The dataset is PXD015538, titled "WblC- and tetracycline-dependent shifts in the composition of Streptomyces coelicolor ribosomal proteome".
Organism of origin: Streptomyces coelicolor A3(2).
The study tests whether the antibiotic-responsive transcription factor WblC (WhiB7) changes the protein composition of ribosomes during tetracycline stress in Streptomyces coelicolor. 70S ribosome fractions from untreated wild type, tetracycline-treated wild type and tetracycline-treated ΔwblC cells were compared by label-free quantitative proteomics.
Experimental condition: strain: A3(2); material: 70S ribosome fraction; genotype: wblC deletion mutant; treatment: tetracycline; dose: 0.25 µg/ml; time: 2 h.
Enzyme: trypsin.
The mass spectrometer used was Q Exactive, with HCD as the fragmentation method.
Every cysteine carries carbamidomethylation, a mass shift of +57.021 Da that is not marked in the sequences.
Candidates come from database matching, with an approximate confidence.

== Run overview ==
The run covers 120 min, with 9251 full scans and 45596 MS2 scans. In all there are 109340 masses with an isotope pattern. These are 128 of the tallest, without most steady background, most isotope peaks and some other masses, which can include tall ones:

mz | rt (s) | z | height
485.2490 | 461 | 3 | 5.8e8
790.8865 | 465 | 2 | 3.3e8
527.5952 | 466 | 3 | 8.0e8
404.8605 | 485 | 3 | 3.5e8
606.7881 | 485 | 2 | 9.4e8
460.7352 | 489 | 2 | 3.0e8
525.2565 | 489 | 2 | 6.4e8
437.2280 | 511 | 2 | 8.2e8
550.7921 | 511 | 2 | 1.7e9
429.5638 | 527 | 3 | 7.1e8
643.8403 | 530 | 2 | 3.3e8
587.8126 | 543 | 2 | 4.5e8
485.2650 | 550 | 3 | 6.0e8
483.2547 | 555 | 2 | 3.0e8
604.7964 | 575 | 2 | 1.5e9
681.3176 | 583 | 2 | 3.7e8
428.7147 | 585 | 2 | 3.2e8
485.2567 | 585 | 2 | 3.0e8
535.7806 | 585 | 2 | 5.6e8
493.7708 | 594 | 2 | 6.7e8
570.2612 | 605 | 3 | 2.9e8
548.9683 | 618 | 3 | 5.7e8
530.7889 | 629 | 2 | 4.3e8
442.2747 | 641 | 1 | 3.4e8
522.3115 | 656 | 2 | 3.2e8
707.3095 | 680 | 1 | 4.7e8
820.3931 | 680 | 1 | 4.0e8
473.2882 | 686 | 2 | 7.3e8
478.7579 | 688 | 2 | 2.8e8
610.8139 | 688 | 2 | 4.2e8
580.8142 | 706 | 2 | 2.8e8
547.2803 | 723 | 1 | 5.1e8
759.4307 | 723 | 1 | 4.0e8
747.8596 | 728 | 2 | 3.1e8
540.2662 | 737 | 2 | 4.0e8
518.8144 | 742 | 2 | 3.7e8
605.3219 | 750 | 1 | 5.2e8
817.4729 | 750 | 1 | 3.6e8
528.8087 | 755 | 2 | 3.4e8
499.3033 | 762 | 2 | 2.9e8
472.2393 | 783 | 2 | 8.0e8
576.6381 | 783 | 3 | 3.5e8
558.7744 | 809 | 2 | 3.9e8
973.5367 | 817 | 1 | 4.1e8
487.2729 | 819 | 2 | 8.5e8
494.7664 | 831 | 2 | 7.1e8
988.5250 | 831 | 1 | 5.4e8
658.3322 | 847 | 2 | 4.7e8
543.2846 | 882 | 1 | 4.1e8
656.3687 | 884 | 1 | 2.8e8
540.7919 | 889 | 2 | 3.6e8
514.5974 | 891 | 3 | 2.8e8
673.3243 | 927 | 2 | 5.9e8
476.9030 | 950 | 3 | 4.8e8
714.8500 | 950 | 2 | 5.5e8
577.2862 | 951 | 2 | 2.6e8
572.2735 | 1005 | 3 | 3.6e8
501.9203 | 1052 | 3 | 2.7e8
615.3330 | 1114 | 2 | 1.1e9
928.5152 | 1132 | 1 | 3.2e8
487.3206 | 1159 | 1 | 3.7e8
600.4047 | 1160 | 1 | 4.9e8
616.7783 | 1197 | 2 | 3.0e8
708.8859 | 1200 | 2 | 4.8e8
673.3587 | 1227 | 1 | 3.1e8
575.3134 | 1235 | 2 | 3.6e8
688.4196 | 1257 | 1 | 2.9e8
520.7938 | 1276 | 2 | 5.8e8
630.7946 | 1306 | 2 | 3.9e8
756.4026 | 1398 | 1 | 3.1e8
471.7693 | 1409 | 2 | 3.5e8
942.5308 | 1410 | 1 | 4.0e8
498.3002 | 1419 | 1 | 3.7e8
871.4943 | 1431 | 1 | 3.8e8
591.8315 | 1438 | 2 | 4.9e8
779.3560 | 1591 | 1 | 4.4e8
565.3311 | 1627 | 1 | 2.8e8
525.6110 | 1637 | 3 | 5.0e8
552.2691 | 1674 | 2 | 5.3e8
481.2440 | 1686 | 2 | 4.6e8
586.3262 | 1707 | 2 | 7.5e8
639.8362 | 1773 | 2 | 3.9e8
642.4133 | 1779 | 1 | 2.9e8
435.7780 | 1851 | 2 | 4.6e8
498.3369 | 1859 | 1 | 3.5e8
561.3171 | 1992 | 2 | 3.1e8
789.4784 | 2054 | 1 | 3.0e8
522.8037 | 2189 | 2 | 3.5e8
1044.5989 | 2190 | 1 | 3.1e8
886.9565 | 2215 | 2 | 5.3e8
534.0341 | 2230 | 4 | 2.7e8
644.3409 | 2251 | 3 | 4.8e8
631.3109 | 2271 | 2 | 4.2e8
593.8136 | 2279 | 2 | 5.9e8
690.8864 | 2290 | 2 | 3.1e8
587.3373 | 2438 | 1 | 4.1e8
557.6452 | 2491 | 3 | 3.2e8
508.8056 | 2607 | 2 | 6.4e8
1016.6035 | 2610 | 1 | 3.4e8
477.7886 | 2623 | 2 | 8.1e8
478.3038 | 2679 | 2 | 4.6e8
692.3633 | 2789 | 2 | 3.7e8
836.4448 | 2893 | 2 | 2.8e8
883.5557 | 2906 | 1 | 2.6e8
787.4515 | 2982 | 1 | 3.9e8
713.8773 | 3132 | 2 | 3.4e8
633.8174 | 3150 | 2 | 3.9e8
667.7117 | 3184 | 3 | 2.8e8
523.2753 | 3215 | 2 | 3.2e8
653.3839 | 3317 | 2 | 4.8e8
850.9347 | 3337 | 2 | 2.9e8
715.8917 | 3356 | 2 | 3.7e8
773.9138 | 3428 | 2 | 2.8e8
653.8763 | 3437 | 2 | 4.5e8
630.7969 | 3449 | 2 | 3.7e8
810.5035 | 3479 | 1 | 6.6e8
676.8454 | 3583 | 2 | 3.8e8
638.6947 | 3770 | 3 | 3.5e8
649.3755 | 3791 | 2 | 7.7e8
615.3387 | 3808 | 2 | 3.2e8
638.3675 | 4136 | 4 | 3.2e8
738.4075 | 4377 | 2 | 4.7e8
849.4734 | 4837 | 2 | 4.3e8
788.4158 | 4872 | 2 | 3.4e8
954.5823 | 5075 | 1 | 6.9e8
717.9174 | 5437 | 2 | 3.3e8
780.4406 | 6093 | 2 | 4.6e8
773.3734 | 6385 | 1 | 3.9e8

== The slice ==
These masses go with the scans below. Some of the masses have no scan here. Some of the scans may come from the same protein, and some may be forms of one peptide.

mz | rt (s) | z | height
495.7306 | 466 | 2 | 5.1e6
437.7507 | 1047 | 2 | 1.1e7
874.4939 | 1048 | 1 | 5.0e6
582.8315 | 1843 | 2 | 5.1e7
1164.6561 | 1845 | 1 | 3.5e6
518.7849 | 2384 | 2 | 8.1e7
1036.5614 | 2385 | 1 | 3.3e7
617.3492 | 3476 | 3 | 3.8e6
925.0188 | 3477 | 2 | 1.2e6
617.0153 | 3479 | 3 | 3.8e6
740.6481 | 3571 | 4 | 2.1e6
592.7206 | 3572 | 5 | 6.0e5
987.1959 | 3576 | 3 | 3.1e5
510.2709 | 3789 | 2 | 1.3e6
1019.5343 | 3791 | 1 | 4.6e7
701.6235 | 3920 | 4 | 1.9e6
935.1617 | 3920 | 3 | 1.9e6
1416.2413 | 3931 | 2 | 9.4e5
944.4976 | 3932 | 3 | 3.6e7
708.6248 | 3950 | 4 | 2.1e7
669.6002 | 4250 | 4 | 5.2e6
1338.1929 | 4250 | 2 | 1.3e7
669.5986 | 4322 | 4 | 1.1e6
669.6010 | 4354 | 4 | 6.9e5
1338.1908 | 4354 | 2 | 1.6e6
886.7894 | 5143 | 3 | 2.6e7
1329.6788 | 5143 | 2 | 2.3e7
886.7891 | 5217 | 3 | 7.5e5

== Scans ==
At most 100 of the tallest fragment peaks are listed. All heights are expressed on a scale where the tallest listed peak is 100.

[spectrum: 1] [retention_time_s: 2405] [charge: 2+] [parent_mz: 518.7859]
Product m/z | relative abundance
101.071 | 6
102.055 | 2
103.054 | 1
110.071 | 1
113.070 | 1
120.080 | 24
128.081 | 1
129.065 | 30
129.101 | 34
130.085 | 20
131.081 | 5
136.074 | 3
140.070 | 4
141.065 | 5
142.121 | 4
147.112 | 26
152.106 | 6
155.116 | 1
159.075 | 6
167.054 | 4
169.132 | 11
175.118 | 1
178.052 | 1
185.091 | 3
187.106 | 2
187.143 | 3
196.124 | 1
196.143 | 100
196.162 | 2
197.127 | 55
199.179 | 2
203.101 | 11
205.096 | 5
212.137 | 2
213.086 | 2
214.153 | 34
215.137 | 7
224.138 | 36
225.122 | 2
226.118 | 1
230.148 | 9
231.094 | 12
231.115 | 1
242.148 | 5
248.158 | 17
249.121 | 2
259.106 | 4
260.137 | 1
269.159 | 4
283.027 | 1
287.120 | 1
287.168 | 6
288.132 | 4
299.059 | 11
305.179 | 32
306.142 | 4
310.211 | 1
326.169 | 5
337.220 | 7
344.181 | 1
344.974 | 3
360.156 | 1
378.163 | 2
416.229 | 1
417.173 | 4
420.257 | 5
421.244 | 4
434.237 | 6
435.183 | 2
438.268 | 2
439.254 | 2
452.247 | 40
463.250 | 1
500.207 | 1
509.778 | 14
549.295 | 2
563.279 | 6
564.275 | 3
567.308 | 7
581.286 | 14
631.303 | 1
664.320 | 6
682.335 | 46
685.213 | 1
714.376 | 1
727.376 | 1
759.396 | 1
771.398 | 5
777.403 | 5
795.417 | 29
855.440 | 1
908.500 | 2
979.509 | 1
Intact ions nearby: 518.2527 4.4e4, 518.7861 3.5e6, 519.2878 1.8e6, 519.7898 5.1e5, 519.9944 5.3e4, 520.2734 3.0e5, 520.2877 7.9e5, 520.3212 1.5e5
Candidate: QIITEFGTK
Match probability: 99%
Peak identities:
147.112 y(1)+
248.158 y(2)+
305.179 y(3)+
452.247 y(4)+
581.286 y(5)+
682.335 y(6)+
795.417 y(7)+
908.500 y(8)+
242.148 b(2)+
129.101 y(1)-H2O+
130.085 y(1)-NH3+
230.148 y(2)-H2O+
287.168 y(3)-H2O+
434.237 y(4)-H2O+
563.279 y(5)-H2O+
664.320 y(6)-H2O+
777.403 y(7)-H2O+
224.138 b(2)-H2O+
225.122 b(2)-NH3+
337.220 b(3)-H2O+
438.268 b(4)-H2O+
439.254 b(4)-NH3+
567.308 b(5)-H2O+
714.376 b(6)-H2O+
771.398 b(7)-H2O+
101.071 a(1)+
214.153 a(2)+
509.778 prec-H2O++
131.081 internal GT-CO
141.065 internal GT-H2O
159.075 internal GT
187.143 internal IT-CO
197.127 internal IT-H2O
203.101 internal TE-CO
205.096 internal FG
213.086 internal TE-H2O
215.137 internal IT
231.094 internal TE
288.132 internal FGT-H2O
306.142 internal FGT
326.169 internal ITE-H2O
344.181 internal ITE
378.163 internal TEF
435.183 internal TEFG
102.055 imm(E)
120.080 imm(F)

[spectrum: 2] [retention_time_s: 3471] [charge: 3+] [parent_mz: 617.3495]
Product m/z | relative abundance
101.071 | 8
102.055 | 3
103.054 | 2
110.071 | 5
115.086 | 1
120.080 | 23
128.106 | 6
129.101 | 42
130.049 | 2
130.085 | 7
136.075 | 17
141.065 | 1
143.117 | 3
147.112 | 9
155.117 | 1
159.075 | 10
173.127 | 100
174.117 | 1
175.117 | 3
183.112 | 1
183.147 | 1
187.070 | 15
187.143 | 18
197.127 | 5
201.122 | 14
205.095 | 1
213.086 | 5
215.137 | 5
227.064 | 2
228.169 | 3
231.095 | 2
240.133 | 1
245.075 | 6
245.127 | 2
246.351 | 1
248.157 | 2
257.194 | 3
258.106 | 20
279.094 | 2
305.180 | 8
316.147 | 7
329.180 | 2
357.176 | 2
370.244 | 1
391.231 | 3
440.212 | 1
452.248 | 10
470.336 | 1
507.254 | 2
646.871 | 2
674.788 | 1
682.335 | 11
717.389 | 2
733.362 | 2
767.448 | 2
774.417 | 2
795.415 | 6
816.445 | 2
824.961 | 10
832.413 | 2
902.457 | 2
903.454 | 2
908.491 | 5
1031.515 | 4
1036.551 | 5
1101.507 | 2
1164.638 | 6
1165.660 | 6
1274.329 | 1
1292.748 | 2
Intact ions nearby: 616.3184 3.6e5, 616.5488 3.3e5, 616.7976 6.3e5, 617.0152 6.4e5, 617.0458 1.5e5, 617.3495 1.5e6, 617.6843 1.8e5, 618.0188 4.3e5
Candidate: SLDAAVKKQIITEFGTK via the M+1 peak
Match probability: 99%
Peak identities:
147.112 y(1)+
248.157 y(2)+
305.180 y(3)+
452.248 y(4)+
682.335 y(6)+
795.415 y(7)+
908.491 y(8)+
1036.551 y(9)+
1164.638 y(10)+
1292.748 y(11)+
646.871 y(11)++
767.448 y(14)++
824.961 y(15)++
201.122 b(2)+
316.147 b(3)+
129.101 y(1)-H2O+
130.085 y(1)-NH3+
816.445 y(15)-NH3++
183.112 b(2)-H2O+
440.212 b(5)-H2O+
173.127 a(2)+
141.065 internal GT-H2O
159.075 internal GT
187.070 internal DA
187.143 internal IT-CO
197.127 internal IT-H2O
205.095 internal FG
213.086 internal TE-H2O
215.137 internal IT
228.169 internal VK
231.095 internal TE
257.194 internal KK
258.106 internal DAA
357.176 internal DAAV
370.244 internal KQI
101.071 imm(Q)
102.055 imm(E)
120.080 imm(F)

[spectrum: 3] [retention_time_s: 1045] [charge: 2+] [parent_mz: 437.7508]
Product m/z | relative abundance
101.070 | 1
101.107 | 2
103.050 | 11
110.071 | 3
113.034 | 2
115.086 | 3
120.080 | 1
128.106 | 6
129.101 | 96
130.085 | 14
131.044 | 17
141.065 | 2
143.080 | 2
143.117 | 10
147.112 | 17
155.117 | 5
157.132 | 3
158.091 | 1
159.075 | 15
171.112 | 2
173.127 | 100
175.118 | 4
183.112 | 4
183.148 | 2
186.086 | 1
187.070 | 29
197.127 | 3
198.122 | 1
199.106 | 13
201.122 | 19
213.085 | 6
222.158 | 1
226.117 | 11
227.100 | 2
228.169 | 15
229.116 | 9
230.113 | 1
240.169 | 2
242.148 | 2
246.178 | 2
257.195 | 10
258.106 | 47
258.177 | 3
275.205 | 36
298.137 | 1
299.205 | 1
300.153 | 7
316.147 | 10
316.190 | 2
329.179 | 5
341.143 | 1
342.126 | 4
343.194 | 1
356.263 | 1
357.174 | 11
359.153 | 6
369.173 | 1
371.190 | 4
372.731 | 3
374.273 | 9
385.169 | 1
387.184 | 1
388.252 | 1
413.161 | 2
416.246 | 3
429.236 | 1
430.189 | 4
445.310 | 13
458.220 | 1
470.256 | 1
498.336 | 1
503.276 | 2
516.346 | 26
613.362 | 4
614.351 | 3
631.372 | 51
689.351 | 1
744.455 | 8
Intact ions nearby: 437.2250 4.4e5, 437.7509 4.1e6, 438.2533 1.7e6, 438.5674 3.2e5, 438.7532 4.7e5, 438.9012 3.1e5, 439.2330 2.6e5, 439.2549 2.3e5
Candidate: (carb)-SLDAAVKK
Match probability: 90%
Peak identities:
147.112 y(1)+
275.205 y(2)+
374.273 y(3)+
445.310 y(4)+
516.346 y(5)+
631.372 y(6)+
316.190 y(6)++
744.455 y(7)+
372.731 y(7)++
131.044 b(1)+
359.153 b(3)+
430.189 b(4)+
129.101 y(1)-H2O+
130.085 y(1)-NH3+
257.195 y(2)-H2O+
258.177 y(2)-NH3+
356.263 y(3)-H2O+
613.362 y(6)-H2O+
614.351 y(6)-NH3+
226.117 b(2)-H2O+
341.143 b(3)-H2O+
103.050 a(1)+
429.236 prec-NH3++
242.148 internal AAV
258.106 internal DAA
299.205 internal AVK
300.153 internal LDA
357.174 internal DAAV
371.190 internal LDAA
101.107 imm(K)

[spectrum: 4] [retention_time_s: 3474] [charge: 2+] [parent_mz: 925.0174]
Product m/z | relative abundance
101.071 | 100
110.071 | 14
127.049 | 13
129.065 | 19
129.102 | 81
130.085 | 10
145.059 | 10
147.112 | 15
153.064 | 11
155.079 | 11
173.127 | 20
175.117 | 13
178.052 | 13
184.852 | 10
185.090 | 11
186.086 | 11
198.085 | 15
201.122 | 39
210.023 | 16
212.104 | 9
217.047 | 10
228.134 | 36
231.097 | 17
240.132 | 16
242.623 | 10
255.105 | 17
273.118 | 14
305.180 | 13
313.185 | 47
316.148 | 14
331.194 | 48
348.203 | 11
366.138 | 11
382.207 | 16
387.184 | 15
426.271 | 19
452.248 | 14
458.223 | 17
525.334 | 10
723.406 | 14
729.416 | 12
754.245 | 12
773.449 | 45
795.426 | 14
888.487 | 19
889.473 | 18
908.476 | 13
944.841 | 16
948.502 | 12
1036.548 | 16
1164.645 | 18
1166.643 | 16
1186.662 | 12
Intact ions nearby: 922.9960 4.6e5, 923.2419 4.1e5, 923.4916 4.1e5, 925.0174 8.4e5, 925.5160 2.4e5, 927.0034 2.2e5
Against scan 1, the neutral mass is about 812.46 Da heavier. The peaks in common include that scan's y(1)+, y(3)+, y(4)+ and y(7)+.
Candidate: SLDAAVKKQIITEFGTK
Match probability: 99%
Peak identities:
147.112 y(1)+
305.180 y(3)+
452.248 y(4)+
795.426 y(7)+
1036.548 y(9)+
1164.645 y(10)+
201.122 b(2)+
316.148 b(3)+
387.184 b(4)+
458.223 b(5)+
129.102 y(1)-H2O+
130.085 y(1)-NH3+
173.127 a(2)+
101.071 imm(Q)

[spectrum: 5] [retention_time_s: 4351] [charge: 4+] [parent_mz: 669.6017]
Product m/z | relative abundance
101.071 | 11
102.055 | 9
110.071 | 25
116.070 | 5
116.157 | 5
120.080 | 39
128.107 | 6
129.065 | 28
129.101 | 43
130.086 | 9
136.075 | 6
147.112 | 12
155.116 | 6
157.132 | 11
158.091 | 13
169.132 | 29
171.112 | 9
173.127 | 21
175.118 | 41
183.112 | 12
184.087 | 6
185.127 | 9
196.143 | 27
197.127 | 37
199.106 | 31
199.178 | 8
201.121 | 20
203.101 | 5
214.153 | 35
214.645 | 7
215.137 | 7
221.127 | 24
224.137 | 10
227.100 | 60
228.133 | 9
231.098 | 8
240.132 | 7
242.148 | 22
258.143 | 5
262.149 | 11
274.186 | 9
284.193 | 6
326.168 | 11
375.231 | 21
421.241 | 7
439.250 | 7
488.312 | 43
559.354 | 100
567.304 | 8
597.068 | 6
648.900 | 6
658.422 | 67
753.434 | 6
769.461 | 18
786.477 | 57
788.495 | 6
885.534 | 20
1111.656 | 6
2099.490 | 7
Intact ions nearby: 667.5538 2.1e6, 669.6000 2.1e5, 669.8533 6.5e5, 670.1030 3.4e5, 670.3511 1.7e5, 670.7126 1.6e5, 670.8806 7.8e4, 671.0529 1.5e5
Candidate: QIITEFGTKEGDTGSPEVQVALLSR
Match probability: 90%
Peak identities:
175.118 y(1)+
262.149 y(2)+
375.231 y(3)+
488.312 y(4)+
559.354 y(5)+
658.422 y(6)+
786.477 y(7)+
885.534 y(8)+
1111.656 y(10)+
242.148 b(2)+
158.091 y(1)-NH3+
769.461 y(7)-NH3+
224.137 b(2)-H2O+
439.250 b(4)-NH3+
567.304 b(5)-H2O+
101.071 a(1)+
214.153 a(2)+
157.132 internal AL-CO
171.112 internal VA
173.127 internal LS-CO
183.112 internal LS-H2O
185.127 internal AL
197.127 internal IT-H2O
199.106 internal PE-CO
201.121 internal LS
203.101 internal TE-CO
215.137 internal IT
227.100 internal PE
228.133 internal VQ
231.098 internal TE
240.132 internal KE-H2O
258.143 internal KE
284.193 internal VAL
326.168 internal PEV
102.055 imm(E)
120.080 imm(F)

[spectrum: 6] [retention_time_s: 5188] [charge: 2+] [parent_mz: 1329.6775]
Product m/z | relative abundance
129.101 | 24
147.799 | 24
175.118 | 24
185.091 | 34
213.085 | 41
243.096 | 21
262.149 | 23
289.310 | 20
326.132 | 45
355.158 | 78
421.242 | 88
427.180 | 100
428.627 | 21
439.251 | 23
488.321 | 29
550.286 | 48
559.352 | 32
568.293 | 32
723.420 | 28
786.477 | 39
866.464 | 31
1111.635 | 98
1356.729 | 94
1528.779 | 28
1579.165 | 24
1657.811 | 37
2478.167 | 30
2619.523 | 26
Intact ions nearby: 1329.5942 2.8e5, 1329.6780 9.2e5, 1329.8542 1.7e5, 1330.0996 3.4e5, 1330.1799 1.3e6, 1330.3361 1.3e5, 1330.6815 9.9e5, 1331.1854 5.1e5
Compared with scan 5, this peptide measures about 17.04 Da lighter. Shared peaks include scan 5's y(1)+, y(2)+, y(4)+, y(5)+, y(7)+ and y(10)+.
Candidate: (pyro)-QIITEFGTKEGDTGSPEVQVALLSR
Match probability: 90%
Peak identities:
175.118 y(1)+
262.149 y(2)+
488.321 y(4)+
559.352 y(5)+
786.477 y(7)+
1111.635 y(10)+
1356.729 y(13)+
1528.779 y(15)+
1657.811 y(16)+
439.251 b(4)+
568.293 b(5)+
421.242 b(4)-H2O+
550.286 b(5)-H2O+
185.091 internal SP

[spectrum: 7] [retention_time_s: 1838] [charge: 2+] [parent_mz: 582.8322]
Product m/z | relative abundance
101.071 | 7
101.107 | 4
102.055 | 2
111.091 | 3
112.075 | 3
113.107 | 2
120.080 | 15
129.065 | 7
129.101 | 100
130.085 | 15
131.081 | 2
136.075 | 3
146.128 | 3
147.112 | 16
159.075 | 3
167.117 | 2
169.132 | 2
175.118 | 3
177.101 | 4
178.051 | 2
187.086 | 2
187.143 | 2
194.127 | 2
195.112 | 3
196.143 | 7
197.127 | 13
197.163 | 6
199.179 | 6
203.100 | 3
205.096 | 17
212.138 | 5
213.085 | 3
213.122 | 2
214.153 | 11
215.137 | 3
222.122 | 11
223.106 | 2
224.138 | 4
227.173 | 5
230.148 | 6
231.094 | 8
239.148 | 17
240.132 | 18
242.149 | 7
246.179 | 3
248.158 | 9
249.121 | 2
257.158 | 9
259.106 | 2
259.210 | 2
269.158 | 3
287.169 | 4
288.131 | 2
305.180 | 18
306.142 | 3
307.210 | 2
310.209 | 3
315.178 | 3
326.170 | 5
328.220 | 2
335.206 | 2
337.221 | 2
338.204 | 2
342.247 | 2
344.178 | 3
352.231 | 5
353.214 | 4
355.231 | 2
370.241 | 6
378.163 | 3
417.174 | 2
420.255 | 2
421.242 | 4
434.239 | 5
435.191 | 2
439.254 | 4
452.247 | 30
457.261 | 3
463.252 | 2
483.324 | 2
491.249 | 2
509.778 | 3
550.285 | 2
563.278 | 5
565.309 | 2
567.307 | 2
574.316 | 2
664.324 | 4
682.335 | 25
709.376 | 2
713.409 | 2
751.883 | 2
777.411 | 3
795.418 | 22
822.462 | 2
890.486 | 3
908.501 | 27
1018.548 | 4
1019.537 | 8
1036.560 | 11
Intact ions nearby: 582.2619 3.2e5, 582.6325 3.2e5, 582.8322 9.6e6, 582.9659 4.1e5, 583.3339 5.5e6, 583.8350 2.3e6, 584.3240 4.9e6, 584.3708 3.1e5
Compared with scan 1, the neutral mass is about 128.09 Da heavier. Shared peaks include scan 1's y(1)+, y(2)+, y(3)+, y(4)+, y(6)+, y(7)+ and y(8)+. Shifted by that mass: that scan's b(2)+ to 370.241 (b(3)+ here).
Candidate: KQIITEFGTK
Match probability: 99%
Peak identities:
147.112 y(1)+
248.158 y(2)+
305.180 y(3)+
452.247 y(4)+
682.335 y(6)+
795.418 y(7)+
908.501 y(8)+
1036.560 y(9)+
257.158 b(2)+
370.241 b(3)+
483.324 b(4)+
713.409 b(6)+
1018.548 b(9)+
509.778 b(9)++
129.101 y(1)-H2O+
130.085 y(1)-NH3+
230.148 y(2)-H2O+
287.169 y(3)-H2O+
434.239 y(4)-H2O+
563.278 y(5)-H2O+
664.324 y(6)-H2O+
777.411 y(7)-H2O+
890.486 y(8)-H2O+
1019.537 y(9)-NH3+
239.148 b(2)-H2O+
240.132 b(2)-NH3+
352.231 b(3)-H2O+
353.214 b(3)-NH3+
101.107 a(1)+
342.247 a(3)+
574.316 prec-NH3++
131.081 internal GT-CO
159.075 internal GT
177.101 internal FG-CO
187.143 internal IT-CO
197.127 internal IT-H2O
199.179 internal II-CO
203.100 internal TE-CO
205.096 internal FG
213.085 internal TE-H2O
214.153 internal QI-CO
215.137 internal IT
227.173 internal II
231.094 internal TE
242.149 internal QI
288.131 internal FGT-H2O
306.142 internal FGT
310.209 internal IIT-H2O
326.170 internal ITE-H2O
328.220 internal IIT
344.178 internal ITE
355.231 internal QII
378.163 internal TEF
457.261 internal IITE
491.249 internal ITEF
101.071 imm(Q)
102.055 imm(E)
120.080 imm(F)

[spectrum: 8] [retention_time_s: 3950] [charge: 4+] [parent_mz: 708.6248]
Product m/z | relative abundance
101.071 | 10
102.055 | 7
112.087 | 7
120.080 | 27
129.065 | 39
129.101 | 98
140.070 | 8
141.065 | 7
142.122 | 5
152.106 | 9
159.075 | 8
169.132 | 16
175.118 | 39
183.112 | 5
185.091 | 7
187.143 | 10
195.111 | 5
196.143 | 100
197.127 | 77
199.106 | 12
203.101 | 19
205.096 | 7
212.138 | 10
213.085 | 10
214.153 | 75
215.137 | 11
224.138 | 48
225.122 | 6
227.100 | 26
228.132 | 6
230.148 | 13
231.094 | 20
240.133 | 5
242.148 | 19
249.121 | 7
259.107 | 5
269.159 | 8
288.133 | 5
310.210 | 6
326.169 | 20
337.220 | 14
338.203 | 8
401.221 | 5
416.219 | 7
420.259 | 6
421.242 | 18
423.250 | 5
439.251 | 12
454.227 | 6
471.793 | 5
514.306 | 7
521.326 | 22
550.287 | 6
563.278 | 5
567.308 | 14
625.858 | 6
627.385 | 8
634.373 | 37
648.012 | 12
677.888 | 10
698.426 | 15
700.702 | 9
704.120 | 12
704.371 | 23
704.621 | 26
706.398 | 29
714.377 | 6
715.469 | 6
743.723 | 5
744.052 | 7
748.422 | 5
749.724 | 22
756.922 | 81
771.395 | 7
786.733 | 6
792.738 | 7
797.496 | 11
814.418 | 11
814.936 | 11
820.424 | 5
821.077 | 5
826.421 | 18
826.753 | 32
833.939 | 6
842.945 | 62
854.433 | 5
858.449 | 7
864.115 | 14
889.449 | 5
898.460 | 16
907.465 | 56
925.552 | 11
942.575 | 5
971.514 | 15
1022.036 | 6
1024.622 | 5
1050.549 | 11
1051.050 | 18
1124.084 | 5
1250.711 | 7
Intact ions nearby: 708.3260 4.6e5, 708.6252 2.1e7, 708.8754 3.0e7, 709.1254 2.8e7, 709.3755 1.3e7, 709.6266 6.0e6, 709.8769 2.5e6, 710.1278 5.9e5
Relative to scan 5, the neutral mass is about 156.09 Da heavier. Recurring here: that scan's b(2)+ and y(1)+. Shifted by that mass: scan 5's y(7)+ to 942.575 (y(8)+ here).
Candidate: QIITEFGTKEGDTGSPEVQVALLSRR
Match probability: 99%
Peak identities:
175.118 y(1)+
942.575 y(8)+
471.793 y(8)++
521.326 y(9)++
634.373 y(11)++
423.250 y(11)+++
677.888 y(12)++
706.398 y(13)++
756.922 y(14)++
842.945 y(16)++
907.465 y(17)++
971.514 y(18)++
648.012 y(18)+++
1022.036 y(19)++
1050.549 y(20)++
700.702 y(20)+++
1124.084 y(21)++
749.724 y(21)+++
792.738 y(22)+++
826.421 y(23)+++
864.115 y(24)+++
242.148 b(2)+
401.221 y(3)-NH3+
514.306 y(4)-NH3+
627.385 y(5)-NH3+
698.426 y(6)-NH3+
797.496 y(7)-NH3+
925.552 y(8)-NH3+
1024.622 y(9)-NH3+
1250.711 y(11)-NH3+
625.858 y(11)-NH3++
833.939 y(16)-H2O++
898.460 y(17)-H2O++
224.138 b(2)-H2O+
225.122 b(2)-NH3+
337.220 b(3)-H2O+
338.203 b(3)-NH3+
439.251 b(4)-NH3+
567.308 b(5)-H2O+
714.377 b(6)-H2O+
771.395 b(7)-H2O+
101.071 a(1)+
214.153 a(2)+
704.120 prec-H2O++++
704.371 prec-NH3++++
141.065 internal GT-H2O
159.075 internal GT
185.091 internal SP
187.143 internal IT-CO
197.127 internal IT-H2O
199.106 internal PE-CO
203.101 internal TE-CO
205.096 internal FG
212.138 internal TK-H2O
213.085 internal TE-H2O
215.137 internal IT
227.100 internal PE
228.132 internal VQ
230.148 internal TK
231.094 internal TE
326.169 internal PEV
454.227 internal PEVQ
102.055 imm(E)
112.087 imm(R-NH3)
120.080 imm(F)
704.621 prec-NH3++++ iso1
826.753 y(23)+++ iso1
1051.050 y(20)++ iso1

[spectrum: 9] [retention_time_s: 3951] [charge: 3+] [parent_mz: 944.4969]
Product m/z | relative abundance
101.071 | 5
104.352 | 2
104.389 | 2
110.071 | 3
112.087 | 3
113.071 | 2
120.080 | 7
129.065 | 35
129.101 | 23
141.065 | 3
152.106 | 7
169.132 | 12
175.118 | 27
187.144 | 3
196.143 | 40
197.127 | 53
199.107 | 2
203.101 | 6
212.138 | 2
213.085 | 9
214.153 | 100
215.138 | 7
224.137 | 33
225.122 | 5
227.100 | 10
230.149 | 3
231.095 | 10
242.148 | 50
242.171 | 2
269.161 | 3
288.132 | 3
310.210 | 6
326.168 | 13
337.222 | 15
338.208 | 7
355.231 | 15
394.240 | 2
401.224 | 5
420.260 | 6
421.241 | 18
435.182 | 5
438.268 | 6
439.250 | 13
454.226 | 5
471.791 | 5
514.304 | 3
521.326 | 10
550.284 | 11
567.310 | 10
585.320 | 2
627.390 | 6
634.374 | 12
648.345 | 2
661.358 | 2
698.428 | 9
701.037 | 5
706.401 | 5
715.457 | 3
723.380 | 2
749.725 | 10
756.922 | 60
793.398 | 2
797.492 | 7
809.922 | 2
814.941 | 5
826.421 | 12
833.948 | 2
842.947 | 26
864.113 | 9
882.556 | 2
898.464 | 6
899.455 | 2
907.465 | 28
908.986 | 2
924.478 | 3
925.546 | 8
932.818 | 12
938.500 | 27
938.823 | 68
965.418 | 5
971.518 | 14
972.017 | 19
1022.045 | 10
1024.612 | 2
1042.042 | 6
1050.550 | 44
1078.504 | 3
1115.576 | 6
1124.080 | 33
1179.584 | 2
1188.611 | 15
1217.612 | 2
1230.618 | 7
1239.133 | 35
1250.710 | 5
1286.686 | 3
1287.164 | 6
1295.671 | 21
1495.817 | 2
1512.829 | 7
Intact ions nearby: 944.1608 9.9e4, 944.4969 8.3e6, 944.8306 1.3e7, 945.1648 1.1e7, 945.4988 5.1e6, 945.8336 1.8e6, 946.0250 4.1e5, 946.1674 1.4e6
The same neutral mass as scan 8, at another charge and at about the same time. Recurring here: that scan's y(16)++, y(17)++, y(18)++, y(19)++, y(20)++, y(21)++, y(23)+++ and y(24)+++.
Candidate: QIITEFGTKEGDTGSPEVQVALLSRR
Match probability: 99%
Peak identities:
175.118 y(1)+
715.457 y(6)+
471.791 y(8)++
521.326 y(9)++
634.374 y(11)++
706.401 y(13)++
1512.829 y(14)+
756.922 y(14)++
842.947 y(16)++
907.465 y(17)++
971.518 y(18)++
1022.045 y(19)++
1050.550 y(20)++
1124.080 y(21)++
1188.611 y(22)++
1239.133 y(23)++
826.421 y(23)+++
1295.671 y(24)++
864.113 y(24)+++
242.148 b(2)+
355.231 b(3)+
585.320 b(5)+
401.224 y(3)-NH3+
514.304 y(4)-NH3+
627.390 y(5)-NH3+
698.428 y(6)-NH3+
797.492 y(7)-NH3+
925.546 y(8)-NH3+
1024.612 y(9)-NH3+
1250.710 y(11)-NH3+
1495.817 y(14)-NH3+
833.948 y(16)-H2O++
898.464 y(17)-H2O++
1042.042 y(20)-NH3++
1115.576 y(21)-NH3++
1179.584 y(22)-H2O++
1230.618 y(23)-NH3++
1287.164 y(24)-NH3++
224.137 b(2)-H2O+
225.122 b(2)-NH3+
337.222 b(3)-H2O+
338.208 b(3)-NH3+
438.268 b(4)-H2O+
439.250 b(4)-NH3+
567.310 b(5)-H2O+
101.071 a(1)+
214.153 a(2)+
938.500 prec-H2O+++
938.823 prec-NH3+++
187.144 internal IT-CO
197.127 internal IT-H2O
199.107 internal PE-CO
203.101 internal TE-CO
212.138 internal TK-H2O
213.085 internal TE-H2O
215.138 internal IT
227.100 internal PE
230.149 internal TK
231.095 internal TE
326.168 internal PEV
435.182 internal TEFG
454.226 internal PEVQ
112.087 imm(R-NH3)
120.080 imm(F)
972.017 y(18)++ iso1

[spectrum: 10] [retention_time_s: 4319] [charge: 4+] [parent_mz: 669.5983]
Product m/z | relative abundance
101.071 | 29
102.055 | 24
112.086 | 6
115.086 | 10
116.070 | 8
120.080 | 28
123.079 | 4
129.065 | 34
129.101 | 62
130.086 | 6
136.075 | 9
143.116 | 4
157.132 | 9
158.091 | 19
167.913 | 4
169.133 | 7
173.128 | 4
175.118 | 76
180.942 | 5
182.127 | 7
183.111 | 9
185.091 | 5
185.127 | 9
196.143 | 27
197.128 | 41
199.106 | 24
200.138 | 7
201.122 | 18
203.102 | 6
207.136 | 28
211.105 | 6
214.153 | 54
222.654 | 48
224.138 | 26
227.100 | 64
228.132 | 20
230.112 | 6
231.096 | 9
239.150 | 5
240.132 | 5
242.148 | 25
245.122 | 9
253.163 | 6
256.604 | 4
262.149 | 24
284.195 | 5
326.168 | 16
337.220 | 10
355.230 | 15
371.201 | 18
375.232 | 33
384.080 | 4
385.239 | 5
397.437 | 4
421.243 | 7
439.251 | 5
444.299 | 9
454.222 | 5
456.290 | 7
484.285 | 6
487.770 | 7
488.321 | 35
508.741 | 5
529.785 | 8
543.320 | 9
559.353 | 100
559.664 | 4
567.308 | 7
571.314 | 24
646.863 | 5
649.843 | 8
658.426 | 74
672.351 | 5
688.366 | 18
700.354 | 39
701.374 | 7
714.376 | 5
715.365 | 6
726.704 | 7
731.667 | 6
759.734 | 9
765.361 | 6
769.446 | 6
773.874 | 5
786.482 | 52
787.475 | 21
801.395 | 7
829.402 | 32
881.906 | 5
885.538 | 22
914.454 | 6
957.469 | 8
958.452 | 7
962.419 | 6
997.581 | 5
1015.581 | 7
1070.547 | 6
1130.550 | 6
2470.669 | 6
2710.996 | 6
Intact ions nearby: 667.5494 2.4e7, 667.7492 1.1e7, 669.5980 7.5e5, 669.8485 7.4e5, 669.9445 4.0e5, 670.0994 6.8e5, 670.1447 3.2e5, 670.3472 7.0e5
The same precursor as scan 5. The peaks in common include that scan's y(1)+, y(2)+, y(3)+, y(4)+, y(5)+, y(6)+, y(7)+ and y(8)+.
Candidate: QIITEFGTKEGDTGSPEVQVALLSR
Match probability: 90%
Peak identities:
175.118 y(1)+
262.149 y(2)+
375.232 y(3)+
488.321 y(4)+
559.353 y(5)+
658.426 y(6)+
786.482 y(7)+
885.538 y(8)+
829.402 y(16)++
242.148 b(2)+
355.230 b(3)+
456.290 b(4)+
158.091 y(1)-NH3+
245.122 y(2)-NH3+
769.446 y(7)-NH3+
385.239 y(7)-NH3++
997.581 y(9)-NH3+
224.138 b(2)-H2O+
337.220 b(3)-H2O+
439.251 b(4)-NH3+
567.308 b(5)-H2O+
714.376 b(6)-H2O+
715.365 b(6)-NH3+
1130.550 b(10)-NH3+
773.874 b(15)-H2O++
101.071 a(1)+
214.153 a(2)+
157.132 internal AL-CO
173.128 internal LS-CO
183.111 internal LS-H2O
185.091 internal SP
185.127 internal AL
199.106 internal PE-CO
200.138 internal VQ-CO
201.122 internal LS
203.102 internal TE-CO
227.100 internal PE
228.132 internal VQ
231.096 internal TE
284.195 internal VAL
326.168 internal PEV
102.055 imm(E)
112.086 imm(R-NH3)
120.080 imm(F)

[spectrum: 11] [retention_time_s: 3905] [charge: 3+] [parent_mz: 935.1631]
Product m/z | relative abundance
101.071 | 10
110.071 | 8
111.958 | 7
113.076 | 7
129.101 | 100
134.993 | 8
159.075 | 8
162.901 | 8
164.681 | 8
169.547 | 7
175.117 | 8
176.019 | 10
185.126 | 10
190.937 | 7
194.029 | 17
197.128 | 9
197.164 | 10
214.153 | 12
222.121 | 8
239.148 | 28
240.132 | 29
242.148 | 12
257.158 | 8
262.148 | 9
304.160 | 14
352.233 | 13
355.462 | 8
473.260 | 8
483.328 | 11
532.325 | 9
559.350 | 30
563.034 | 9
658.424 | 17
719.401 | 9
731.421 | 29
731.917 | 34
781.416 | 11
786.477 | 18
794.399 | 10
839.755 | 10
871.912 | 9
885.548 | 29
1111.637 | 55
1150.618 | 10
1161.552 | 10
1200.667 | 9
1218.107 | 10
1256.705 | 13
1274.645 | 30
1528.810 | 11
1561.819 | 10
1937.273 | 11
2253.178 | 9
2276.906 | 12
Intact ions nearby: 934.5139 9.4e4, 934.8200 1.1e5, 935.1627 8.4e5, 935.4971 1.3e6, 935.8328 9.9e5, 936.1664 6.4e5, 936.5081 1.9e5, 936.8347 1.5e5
Relative to scan 5, the neutral mass is about 128.09 Da heavier. Shared peaks include that scan's y(1)+, y(2)+, y(5)+, y(6)+, y(7)+, y(8)+ and y(10)+.
Candidate: KQIITEFGTKEGDTGSPEVQVALLSR
Match probability: 90%
Peak identities:
175.117 y(1)+
262.148 y(2)+
559.350 y(5)+
658.424 y(6)+
786.477 y(7)+
885.548 y(8)+
1111.637 y(10)+
1528.810 y(15)+
257.158 b(2)+
483.328 b(4)+
239.148 b(2)-H2O+
240.132 b(2)-NH3+
352.233 b(3)-H2O+
794.399 b(15)-H2O++
101.071 imm(Q)

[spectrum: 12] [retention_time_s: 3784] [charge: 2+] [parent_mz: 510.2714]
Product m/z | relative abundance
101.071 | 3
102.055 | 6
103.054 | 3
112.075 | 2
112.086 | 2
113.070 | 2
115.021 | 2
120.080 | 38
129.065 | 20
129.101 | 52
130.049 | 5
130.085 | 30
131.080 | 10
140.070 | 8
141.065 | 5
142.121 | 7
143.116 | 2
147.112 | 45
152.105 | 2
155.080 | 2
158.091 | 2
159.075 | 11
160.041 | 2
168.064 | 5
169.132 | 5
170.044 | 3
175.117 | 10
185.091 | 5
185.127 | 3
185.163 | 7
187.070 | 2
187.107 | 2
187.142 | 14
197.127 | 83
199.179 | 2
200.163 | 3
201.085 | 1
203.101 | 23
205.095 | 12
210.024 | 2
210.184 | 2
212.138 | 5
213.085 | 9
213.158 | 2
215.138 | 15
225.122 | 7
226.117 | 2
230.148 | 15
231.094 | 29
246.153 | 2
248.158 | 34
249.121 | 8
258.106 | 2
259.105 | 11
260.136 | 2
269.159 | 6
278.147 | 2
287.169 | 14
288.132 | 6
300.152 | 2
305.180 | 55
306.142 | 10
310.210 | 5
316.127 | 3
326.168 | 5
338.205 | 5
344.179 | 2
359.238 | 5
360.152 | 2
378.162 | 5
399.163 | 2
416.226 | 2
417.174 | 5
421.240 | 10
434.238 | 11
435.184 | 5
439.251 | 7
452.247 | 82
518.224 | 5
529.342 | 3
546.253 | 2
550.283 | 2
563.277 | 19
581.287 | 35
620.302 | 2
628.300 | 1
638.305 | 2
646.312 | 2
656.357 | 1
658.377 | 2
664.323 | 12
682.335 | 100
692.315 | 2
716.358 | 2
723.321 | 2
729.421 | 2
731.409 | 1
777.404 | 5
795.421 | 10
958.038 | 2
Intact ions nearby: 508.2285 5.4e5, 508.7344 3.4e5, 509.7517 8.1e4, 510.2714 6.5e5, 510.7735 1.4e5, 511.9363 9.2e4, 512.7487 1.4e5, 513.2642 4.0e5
Compared with scan 1, this peptide measures about 17.03 Da lighter. The peaks in common include that scan's y(1)+, y(2)+, y(3)+, y(4)+, y(5)+, y(6)+ and y(7)+. Shifted by that mass: scan 1's b(2)+ to 225.122.
Candidate: (pyro)-QIITEFGTK
Match probability: 99%
Peak identities:
147.112 y(1)+
248.158 y(2)+
305.180 y(3)+
452.247 y(4)+
581.287 y(5)+
682.335 y(6)+
795.421 y(7)+
225.122 b(2)+
338.205 b(3)+
439.251 b(4)+
129.101 y(1)-H2O+
130.085 y(1)-NH3+
230.148 y(2)-H2O+
287.169 y(3)-H2O+
434.238 y(4)-H2O+
563.277 y(5)-H2O+
664.323 y(6)-H2O+
777.404 y(7)-H2O+
421.240 b(4)-H2O+
550.283 b(5)-H2O+
197.127 a(2)+
310.210 a(3)+
131.080 internal GT-CO
141.065 internal GT-H2O
159.075 internal GT
187.142 internal IT-CO
203.101 internal TE-CO
205.095 internal FG
213.085 internal TE-H2O
215.138 internal IT
231.094 internal TE
288.132 internal FGT-H2O
306.142 internal FGT
326.168 internal ITE-H2O
344.179 internal ITE
360.152 internal TEF-H2O
378.162 internal TEF
435.184 internal TEFG
101.071 imm(Q)
102.055 imm(E)
120.080 imm(F)

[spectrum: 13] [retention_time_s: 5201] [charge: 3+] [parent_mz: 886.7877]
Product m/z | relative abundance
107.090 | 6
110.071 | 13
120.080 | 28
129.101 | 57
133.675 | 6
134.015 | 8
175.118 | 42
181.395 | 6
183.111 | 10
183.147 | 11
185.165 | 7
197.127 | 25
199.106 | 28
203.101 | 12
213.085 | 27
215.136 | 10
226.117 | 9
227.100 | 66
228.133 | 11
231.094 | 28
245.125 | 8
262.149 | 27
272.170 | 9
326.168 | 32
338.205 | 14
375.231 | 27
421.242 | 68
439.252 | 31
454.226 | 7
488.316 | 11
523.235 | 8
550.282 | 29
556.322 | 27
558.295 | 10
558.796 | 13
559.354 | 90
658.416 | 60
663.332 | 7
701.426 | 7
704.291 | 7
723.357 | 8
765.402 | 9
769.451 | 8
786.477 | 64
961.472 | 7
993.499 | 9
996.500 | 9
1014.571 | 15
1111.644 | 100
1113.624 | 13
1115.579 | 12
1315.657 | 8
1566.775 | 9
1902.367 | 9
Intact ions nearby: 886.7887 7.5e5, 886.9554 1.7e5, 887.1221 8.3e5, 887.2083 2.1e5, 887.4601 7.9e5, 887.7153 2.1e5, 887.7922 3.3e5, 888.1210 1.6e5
The same neutral mass as scan 6, at another charge and at about the same time. Recurring here: that scan's b(4)+, y(1)+, y(2)+, y(4)+, y(5)+, y(7)+ and y(10)+.
Candidate: (pyro)-QIITEFGTKEGDTGSPEVQVALLSR
Match probability: 90%
Peak identities:
175.118 y(1)+
262.149 y(2)+
375.231 y(3)+
488.316 y(4)+
559.354 y(5)+
658.416 y(6)+
786.477 y(7)+
1111.644 y(10)+
556.322 y(10)++
338.205 b(3)+
439.252 b(4)+
245.125 y(2)-NH3+
769.451 y(7)-NH3+
421.242 b(4)-H2O+
550.282 b(5)-H2O+
197.127 a(2)+
199.106 internal PE-CO
203.101 internal TE-CO
213.085 internal TE-H2O
215.136 internal IT
227.100 internal PE
228.133 internal VQ
231.094 internal TE
326.168 internal PEV
454.226 internal PEVQ
120.080 imm(F)

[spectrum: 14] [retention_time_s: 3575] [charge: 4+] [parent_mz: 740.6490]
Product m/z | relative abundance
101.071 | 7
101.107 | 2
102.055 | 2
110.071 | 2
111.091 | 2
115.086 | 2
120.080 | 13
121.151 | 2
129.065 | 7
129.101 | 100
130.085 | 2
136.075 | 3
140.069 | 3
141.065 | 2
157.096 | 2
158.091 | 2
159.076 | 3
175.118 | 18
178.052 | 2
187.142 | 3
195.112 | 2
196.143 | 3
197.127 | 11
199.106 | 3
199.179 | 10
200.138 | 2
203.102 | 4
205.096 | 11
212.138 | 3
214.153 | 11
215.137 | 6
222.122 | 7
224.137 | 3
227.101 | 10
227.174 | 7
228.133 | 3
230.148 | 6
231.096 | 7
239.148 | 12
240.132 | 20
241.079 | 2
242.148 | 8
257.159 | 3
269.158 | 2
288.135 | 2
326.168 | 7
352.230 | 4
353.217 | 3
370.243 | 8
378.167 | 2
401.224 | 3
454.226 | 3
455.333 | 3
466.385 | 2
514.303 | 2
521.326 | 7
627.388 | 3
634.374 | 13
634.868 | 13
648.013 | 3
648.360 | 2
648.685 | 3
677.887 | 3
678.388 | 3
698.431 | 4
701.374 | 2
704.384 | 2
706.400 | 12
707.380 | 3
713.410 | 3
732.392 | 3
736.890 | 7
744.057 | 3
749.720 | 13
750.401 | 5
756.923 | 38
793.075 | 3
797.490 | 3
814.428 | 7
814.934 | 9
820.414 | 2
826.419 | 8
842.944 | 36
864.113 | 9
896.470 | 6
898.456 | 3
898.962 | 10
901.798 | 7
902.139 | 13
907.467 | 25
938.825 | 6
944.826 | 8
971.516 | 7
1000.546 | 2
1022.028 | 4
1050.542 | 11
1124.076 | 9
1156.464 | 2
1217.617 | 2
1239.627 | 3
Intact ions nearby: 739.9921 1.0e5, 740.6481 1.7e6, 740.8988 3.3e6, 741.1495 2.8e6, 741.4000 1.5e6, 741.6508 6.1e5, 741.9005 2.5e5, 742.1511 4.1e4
Compared with scan 8, this peptide measures about 128.10 Da heavier. Shared peaks include that scan's y(18)++, y(18)+++, y(19)++, y(20)++, y(21)++, y(21)+++, y(23)+++ and y(24)+++. Moved by the same mass: scan 8's b(2)+ to 370.243 (b(3)+ here).
Candidate: KQIITEFGTKEGDTGSPEVQVALLSRR
Match probability: 99%
Peak identities:
175.118 y(1)+
521.326 y(9)++
634.374 y(11)++
677.887 y(12)++
706.400 y(13)++
756.923 y(14)++
814.428 y(15)++
842.944 y(16)++
907.467 y(17)++
971.516 y(18)++
648.013 y(18)+++
1022.028 y(19)++
1050.542 y(20)++
1124.076 y(21)++
749.720 y(21)+++
826.419 y(23)+++
864.113 y(24)+++
901.798 y(25)+++
257.159 b(2)+
370.243 b(3)+
713.410 b(6)+
158.091 y(1)-NH3+
401.224 y(3)-NH3+
514.303 y(4)-NH3+
627.388 y(5)-NH3+
698.431 y(6)-NH3+
797.490 y(7)-NH3+
898.456 y(17)-H2O++
898.962 y(17)-NH3++
239.148 b(2)-H2O+
240.132 b(2)-NH3+
120.080 b(2)-H2O++
352.230 b(3)-H2O+
353.217 b(3)-NH3+
1000.546 b(9)-H2O+
101.107 a(1)+
141.065 internal GT-H2O
159.076 internal GT
187.142 internal IT-CO
197.127 internal IT-H2O
199.106 internal PE-CO
199.179 internal II-CO
200.138 internal VQ-CO
203.102 internal TE-CO
205.096 internal FG
212.138 internal TK-H2O
214.153 internal QI-CO
215.137 internal IT
227.101 internal PE
227.174 internal II
228.133 internal VQ
230.148 internal TK
231.096 internal TE
242.148 internal QI
326.168 internal PEV
454.226 internal PEVQ
101.071 imm(Q)
102.055 imm(E)
678.388 y(12)++ iso1
814.934 y(15)++ iso1
902.139 y(25)+++ iso1

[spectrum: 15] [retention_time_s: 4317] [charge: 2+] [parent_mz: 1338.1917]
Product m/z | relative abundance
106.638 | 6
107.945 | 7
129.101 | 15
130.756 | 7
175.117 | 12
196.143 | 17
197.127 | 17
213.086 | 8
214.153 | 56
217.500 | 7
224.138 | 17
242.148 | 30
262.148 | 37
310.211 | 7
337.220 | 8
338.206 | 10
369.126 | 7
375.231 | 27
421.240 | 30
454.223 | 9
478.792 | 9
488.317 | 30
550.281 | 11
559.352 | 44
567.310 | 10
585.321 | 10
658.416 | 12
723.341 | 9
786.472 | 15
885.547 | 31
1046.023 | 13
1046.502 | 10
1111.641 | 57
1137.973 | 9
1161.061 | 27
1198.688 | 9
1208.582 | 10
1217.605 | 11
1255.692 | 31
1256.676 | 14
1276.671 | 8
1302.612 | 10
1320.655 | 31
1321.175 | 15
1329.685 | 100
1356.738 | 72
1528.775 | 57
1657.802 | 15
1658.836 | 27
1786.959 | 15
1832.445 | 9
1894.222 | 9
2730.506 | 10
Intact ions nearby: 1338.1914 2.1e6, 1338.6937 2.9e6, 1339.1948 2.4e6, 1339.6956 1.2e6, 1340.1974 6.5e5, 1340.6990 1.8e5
The same neutral mass as scan 10, at another charge and at about the same time. Recurring here: scan 10's y(1)+, y(2)+, y(3)+, y(4)+, y(5)+, y(6)+, y(7)+ and y(8)+.
Candidate: QIITEFGTKEGDTGSPEVQVALLSR
Match probability: 99%
Peak identities:
175.117 y(1)+
262.148 y(2)+
375.231 y(3)+
488.317 y(4)+
559.352 y(5)+
658.416 y(6)+
786.472 y(7)+
885.547 y(8)+
1111.641 y(10)+
1198.688 y(11)+
1255.692 y(12)+
1356.738 y(13)+
1528.775 y(15)+
1657.802 y(16)+
1046.023 y(20)++
1161.061 y(22)++
1217.605 y(23)++
242.148 b(2)+
585.321 b(5)+
224.138 b(2)-H2O+
337.220 b(3)-H2O+
338.206 b(3)-NH3+
567.310 b(5)-H2O+
1302.612 b(12)-NH3+
214.153 a(2)+
1329.685 prec-NH3++
454.223 internal PEVQ

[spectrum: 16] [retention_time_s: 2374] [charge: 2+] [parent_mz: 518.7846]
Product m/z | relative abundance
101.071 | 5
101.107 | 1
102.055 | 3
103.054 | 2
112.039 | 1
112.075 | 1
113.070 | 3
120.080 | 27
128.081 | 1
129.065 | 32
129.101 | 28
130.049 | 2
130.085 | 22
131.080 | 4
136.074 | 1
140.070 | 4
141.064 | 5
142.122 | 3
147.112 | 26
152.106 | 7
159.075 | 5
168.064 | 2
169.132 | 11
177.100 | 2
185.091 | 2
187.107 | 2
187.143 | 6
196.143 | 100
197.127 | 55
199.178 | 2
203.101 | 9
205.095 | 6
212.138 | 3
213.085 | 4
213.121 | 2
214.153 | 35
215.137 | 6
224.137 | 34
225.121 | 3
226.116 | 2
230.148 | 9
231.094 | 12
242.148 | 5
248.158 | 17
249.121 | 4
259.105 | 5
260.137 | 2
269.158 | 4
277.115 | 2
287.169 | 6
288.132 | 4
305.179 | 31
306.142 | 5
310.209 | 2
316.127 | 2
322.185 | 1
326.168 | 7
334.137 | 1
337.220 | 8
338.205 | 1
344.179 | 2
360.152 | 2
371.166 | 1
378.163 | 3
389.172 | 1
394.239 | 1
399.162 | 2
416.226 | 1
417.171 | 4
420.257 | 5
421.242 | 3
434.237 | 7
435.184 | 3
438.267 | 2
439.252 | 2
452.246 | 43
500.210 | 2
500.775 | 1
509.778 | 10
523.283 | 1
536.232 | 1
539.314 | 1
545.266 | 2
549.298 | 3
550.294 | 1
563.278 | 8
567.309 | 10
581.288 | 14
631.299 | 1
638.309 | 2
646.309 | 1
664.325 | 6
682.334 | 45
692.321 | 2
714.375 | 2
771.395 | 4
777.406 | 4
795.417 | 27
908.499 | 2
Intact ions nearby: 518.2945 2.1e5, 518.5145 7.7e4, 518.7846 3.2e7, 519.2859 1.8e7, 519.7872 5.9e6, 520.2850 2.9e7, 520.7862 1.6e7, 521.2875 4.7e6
The same precursor as scan 1. Shared peaks include scan 1's y(1)+, y(2)+, y(3)+, y(4)+, y(5)+, y(6)+, y(7)+ and y(8)+.
Candidate: QIITEFGTK
Match probability: 99%
Peak identities:
147.112 y(1)+
248.158 y(2)+
305.179 y(3)+
452.246 y(4)+
581.288 y(5)+
682.334 y(6)+
795.417 y(7)+
908.499 y(8)+
242.148 b(2)+
129.101 y(1)-H2O+
130.085 y(1)-NH3+
230.148 y(2)-H2O+
287.169 y(3)-H2O+
434.237 y(4)-H2O+
563.278 y(5)-H2O+
664.325 y(6)-H2O+
777.406 y(7)-H2O+
224.137 b(2)-H2O+
225.121 b(2)-NH3+
337.220 b(3)-H2O+
338.205 b(3)-NH3+
438.267 b(4)-H2O+
439.252 b(4)-NH3+
567.309 b(5)-H2O+
714.375 b(6)-H2O+
771.395 b(7)-H2O+
101.071 a(1)+
214.153 a(2)+
509.778 prec-H2O++
131.080 internal GT-CO
141.064 internal GT-H2O
159.075 internal GT
177.100 internal FG-CO
187.143 internal IT-CO
197.127 internal IT-H2O
203.101 internal TE-CO
205.095 internal FG
213.085 internal TE-H2O
215.137 internal IT
231.094 internal TE
249.121 internal EF-CO
259.105 internal EF-H2O
277.115 internal EF
288.132 internal FGT-H2O
306.142 internal FGT
316.127 internal EFG-H2O
326.168 internal ITE-H2O
334.137 internal EFG
344.179 internal ITE
360.152 internal TEF-H2O
378.163 internal TEF
435.184 internal TEFG
101.107 imm(K)
102.055 imm(E)
120.080 imm(F)

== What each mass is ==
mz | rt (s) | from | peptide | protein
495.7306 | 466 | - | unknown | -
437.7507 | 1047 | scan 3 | (carb)-SLDAAVKK | rpsO
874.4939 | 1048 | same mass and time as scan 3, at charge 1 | (carb)-SLDAAVKK | rpsO
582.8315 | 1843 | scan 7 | KQIITEFGTK | rpsO
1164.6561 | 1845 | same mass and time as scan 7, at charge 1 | KQIITEFGTK | rpsO
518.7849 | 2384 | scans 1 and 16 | QIITEFGTK | rpsO
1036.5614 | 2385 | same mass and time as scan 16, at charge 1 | QIITEFGTK | rpsO
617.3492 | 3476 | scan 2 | SLDAAVKKQIITEFGTK via the M+1 peak | rpsO
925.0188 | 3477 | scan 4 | SLDAAVKKQIITEFGTK | rpsO
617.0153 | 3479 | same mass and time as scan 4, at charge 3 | SLDAAVKKQIITEFGTK | rpsO
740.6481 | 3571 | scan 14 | KQIITEFGTKEGDTGSPEVQVALLSRR | rpsO
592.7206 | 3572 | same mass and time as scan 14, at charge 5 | KQIITEFGTKEGDTGSPEVQVALLSRR | rpsO
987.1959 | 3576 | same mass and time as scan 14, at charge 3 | KQIITEFGTKEGDTGSPEVQVALLSRR | rpsO
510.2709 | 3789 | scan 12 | (pyro)-QIITEFGTK | rpsO
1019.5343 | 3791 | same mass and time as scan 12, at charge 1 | (pyro)-QIITEFGTK | rpsO
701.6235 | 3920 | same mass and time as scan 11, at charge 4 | KQIITEFGTKEGDTGSPEVQVALLSR | rpsO
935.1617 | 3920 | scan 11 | KQIITEFGTKEGDTGSPEVQVALLSR | rpsO
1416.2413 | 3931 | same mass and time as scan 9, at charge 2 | QIITEFGTKEGDTGSPEVQVALLSRR | rpsO
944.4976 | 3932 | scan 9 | QIITEFGTKEGDTGSPEVQVALLSRR | rpsO
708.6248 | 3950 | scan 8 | QIITEFGTKEGDTGSPEVQVALLSRR | rpsO
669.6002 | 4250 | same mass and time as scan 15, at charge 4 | QIITEFGTKEGDTGSPEVQVALLSR | rpsO
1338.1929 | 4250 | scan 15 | QIITEFGTKEGDTGSPEVQVALLSR | rpsO
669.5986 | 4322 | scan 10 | QIITEFGTKEGDTGSPEVQVALLSR | rpsO
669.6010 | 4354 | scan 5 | QIITEFGTKEGDTGSPEVQVALLSR | rpsO
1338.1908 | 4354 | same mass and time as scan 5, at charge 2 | QIITEFGTKEGDTGSPEVQVALLSR | rpsO
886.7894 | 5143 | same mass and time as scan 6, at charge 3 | (pyro)-QIITEFGTKEGDTGSPEVQVALLSR | rpsO
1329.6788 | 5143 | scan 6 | (pyro)-QIITEFGTKEGDTGSPEVQVALLSR | rpsO
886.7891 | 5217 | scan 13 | (pyro)-QIITEFGTKEGDTGSPEVQVALLSR | rpsO

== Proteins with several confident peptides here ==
- Scans 1, 2, 3, 4, 5, 6, 7, 8, 9, 10, 11, 12, 13, 14, 15 and 16: 8 peptides of Small ribosomal subunit protein uS15 (rpsO, O86655). These scans cover residues 2-35 of its 95 residues.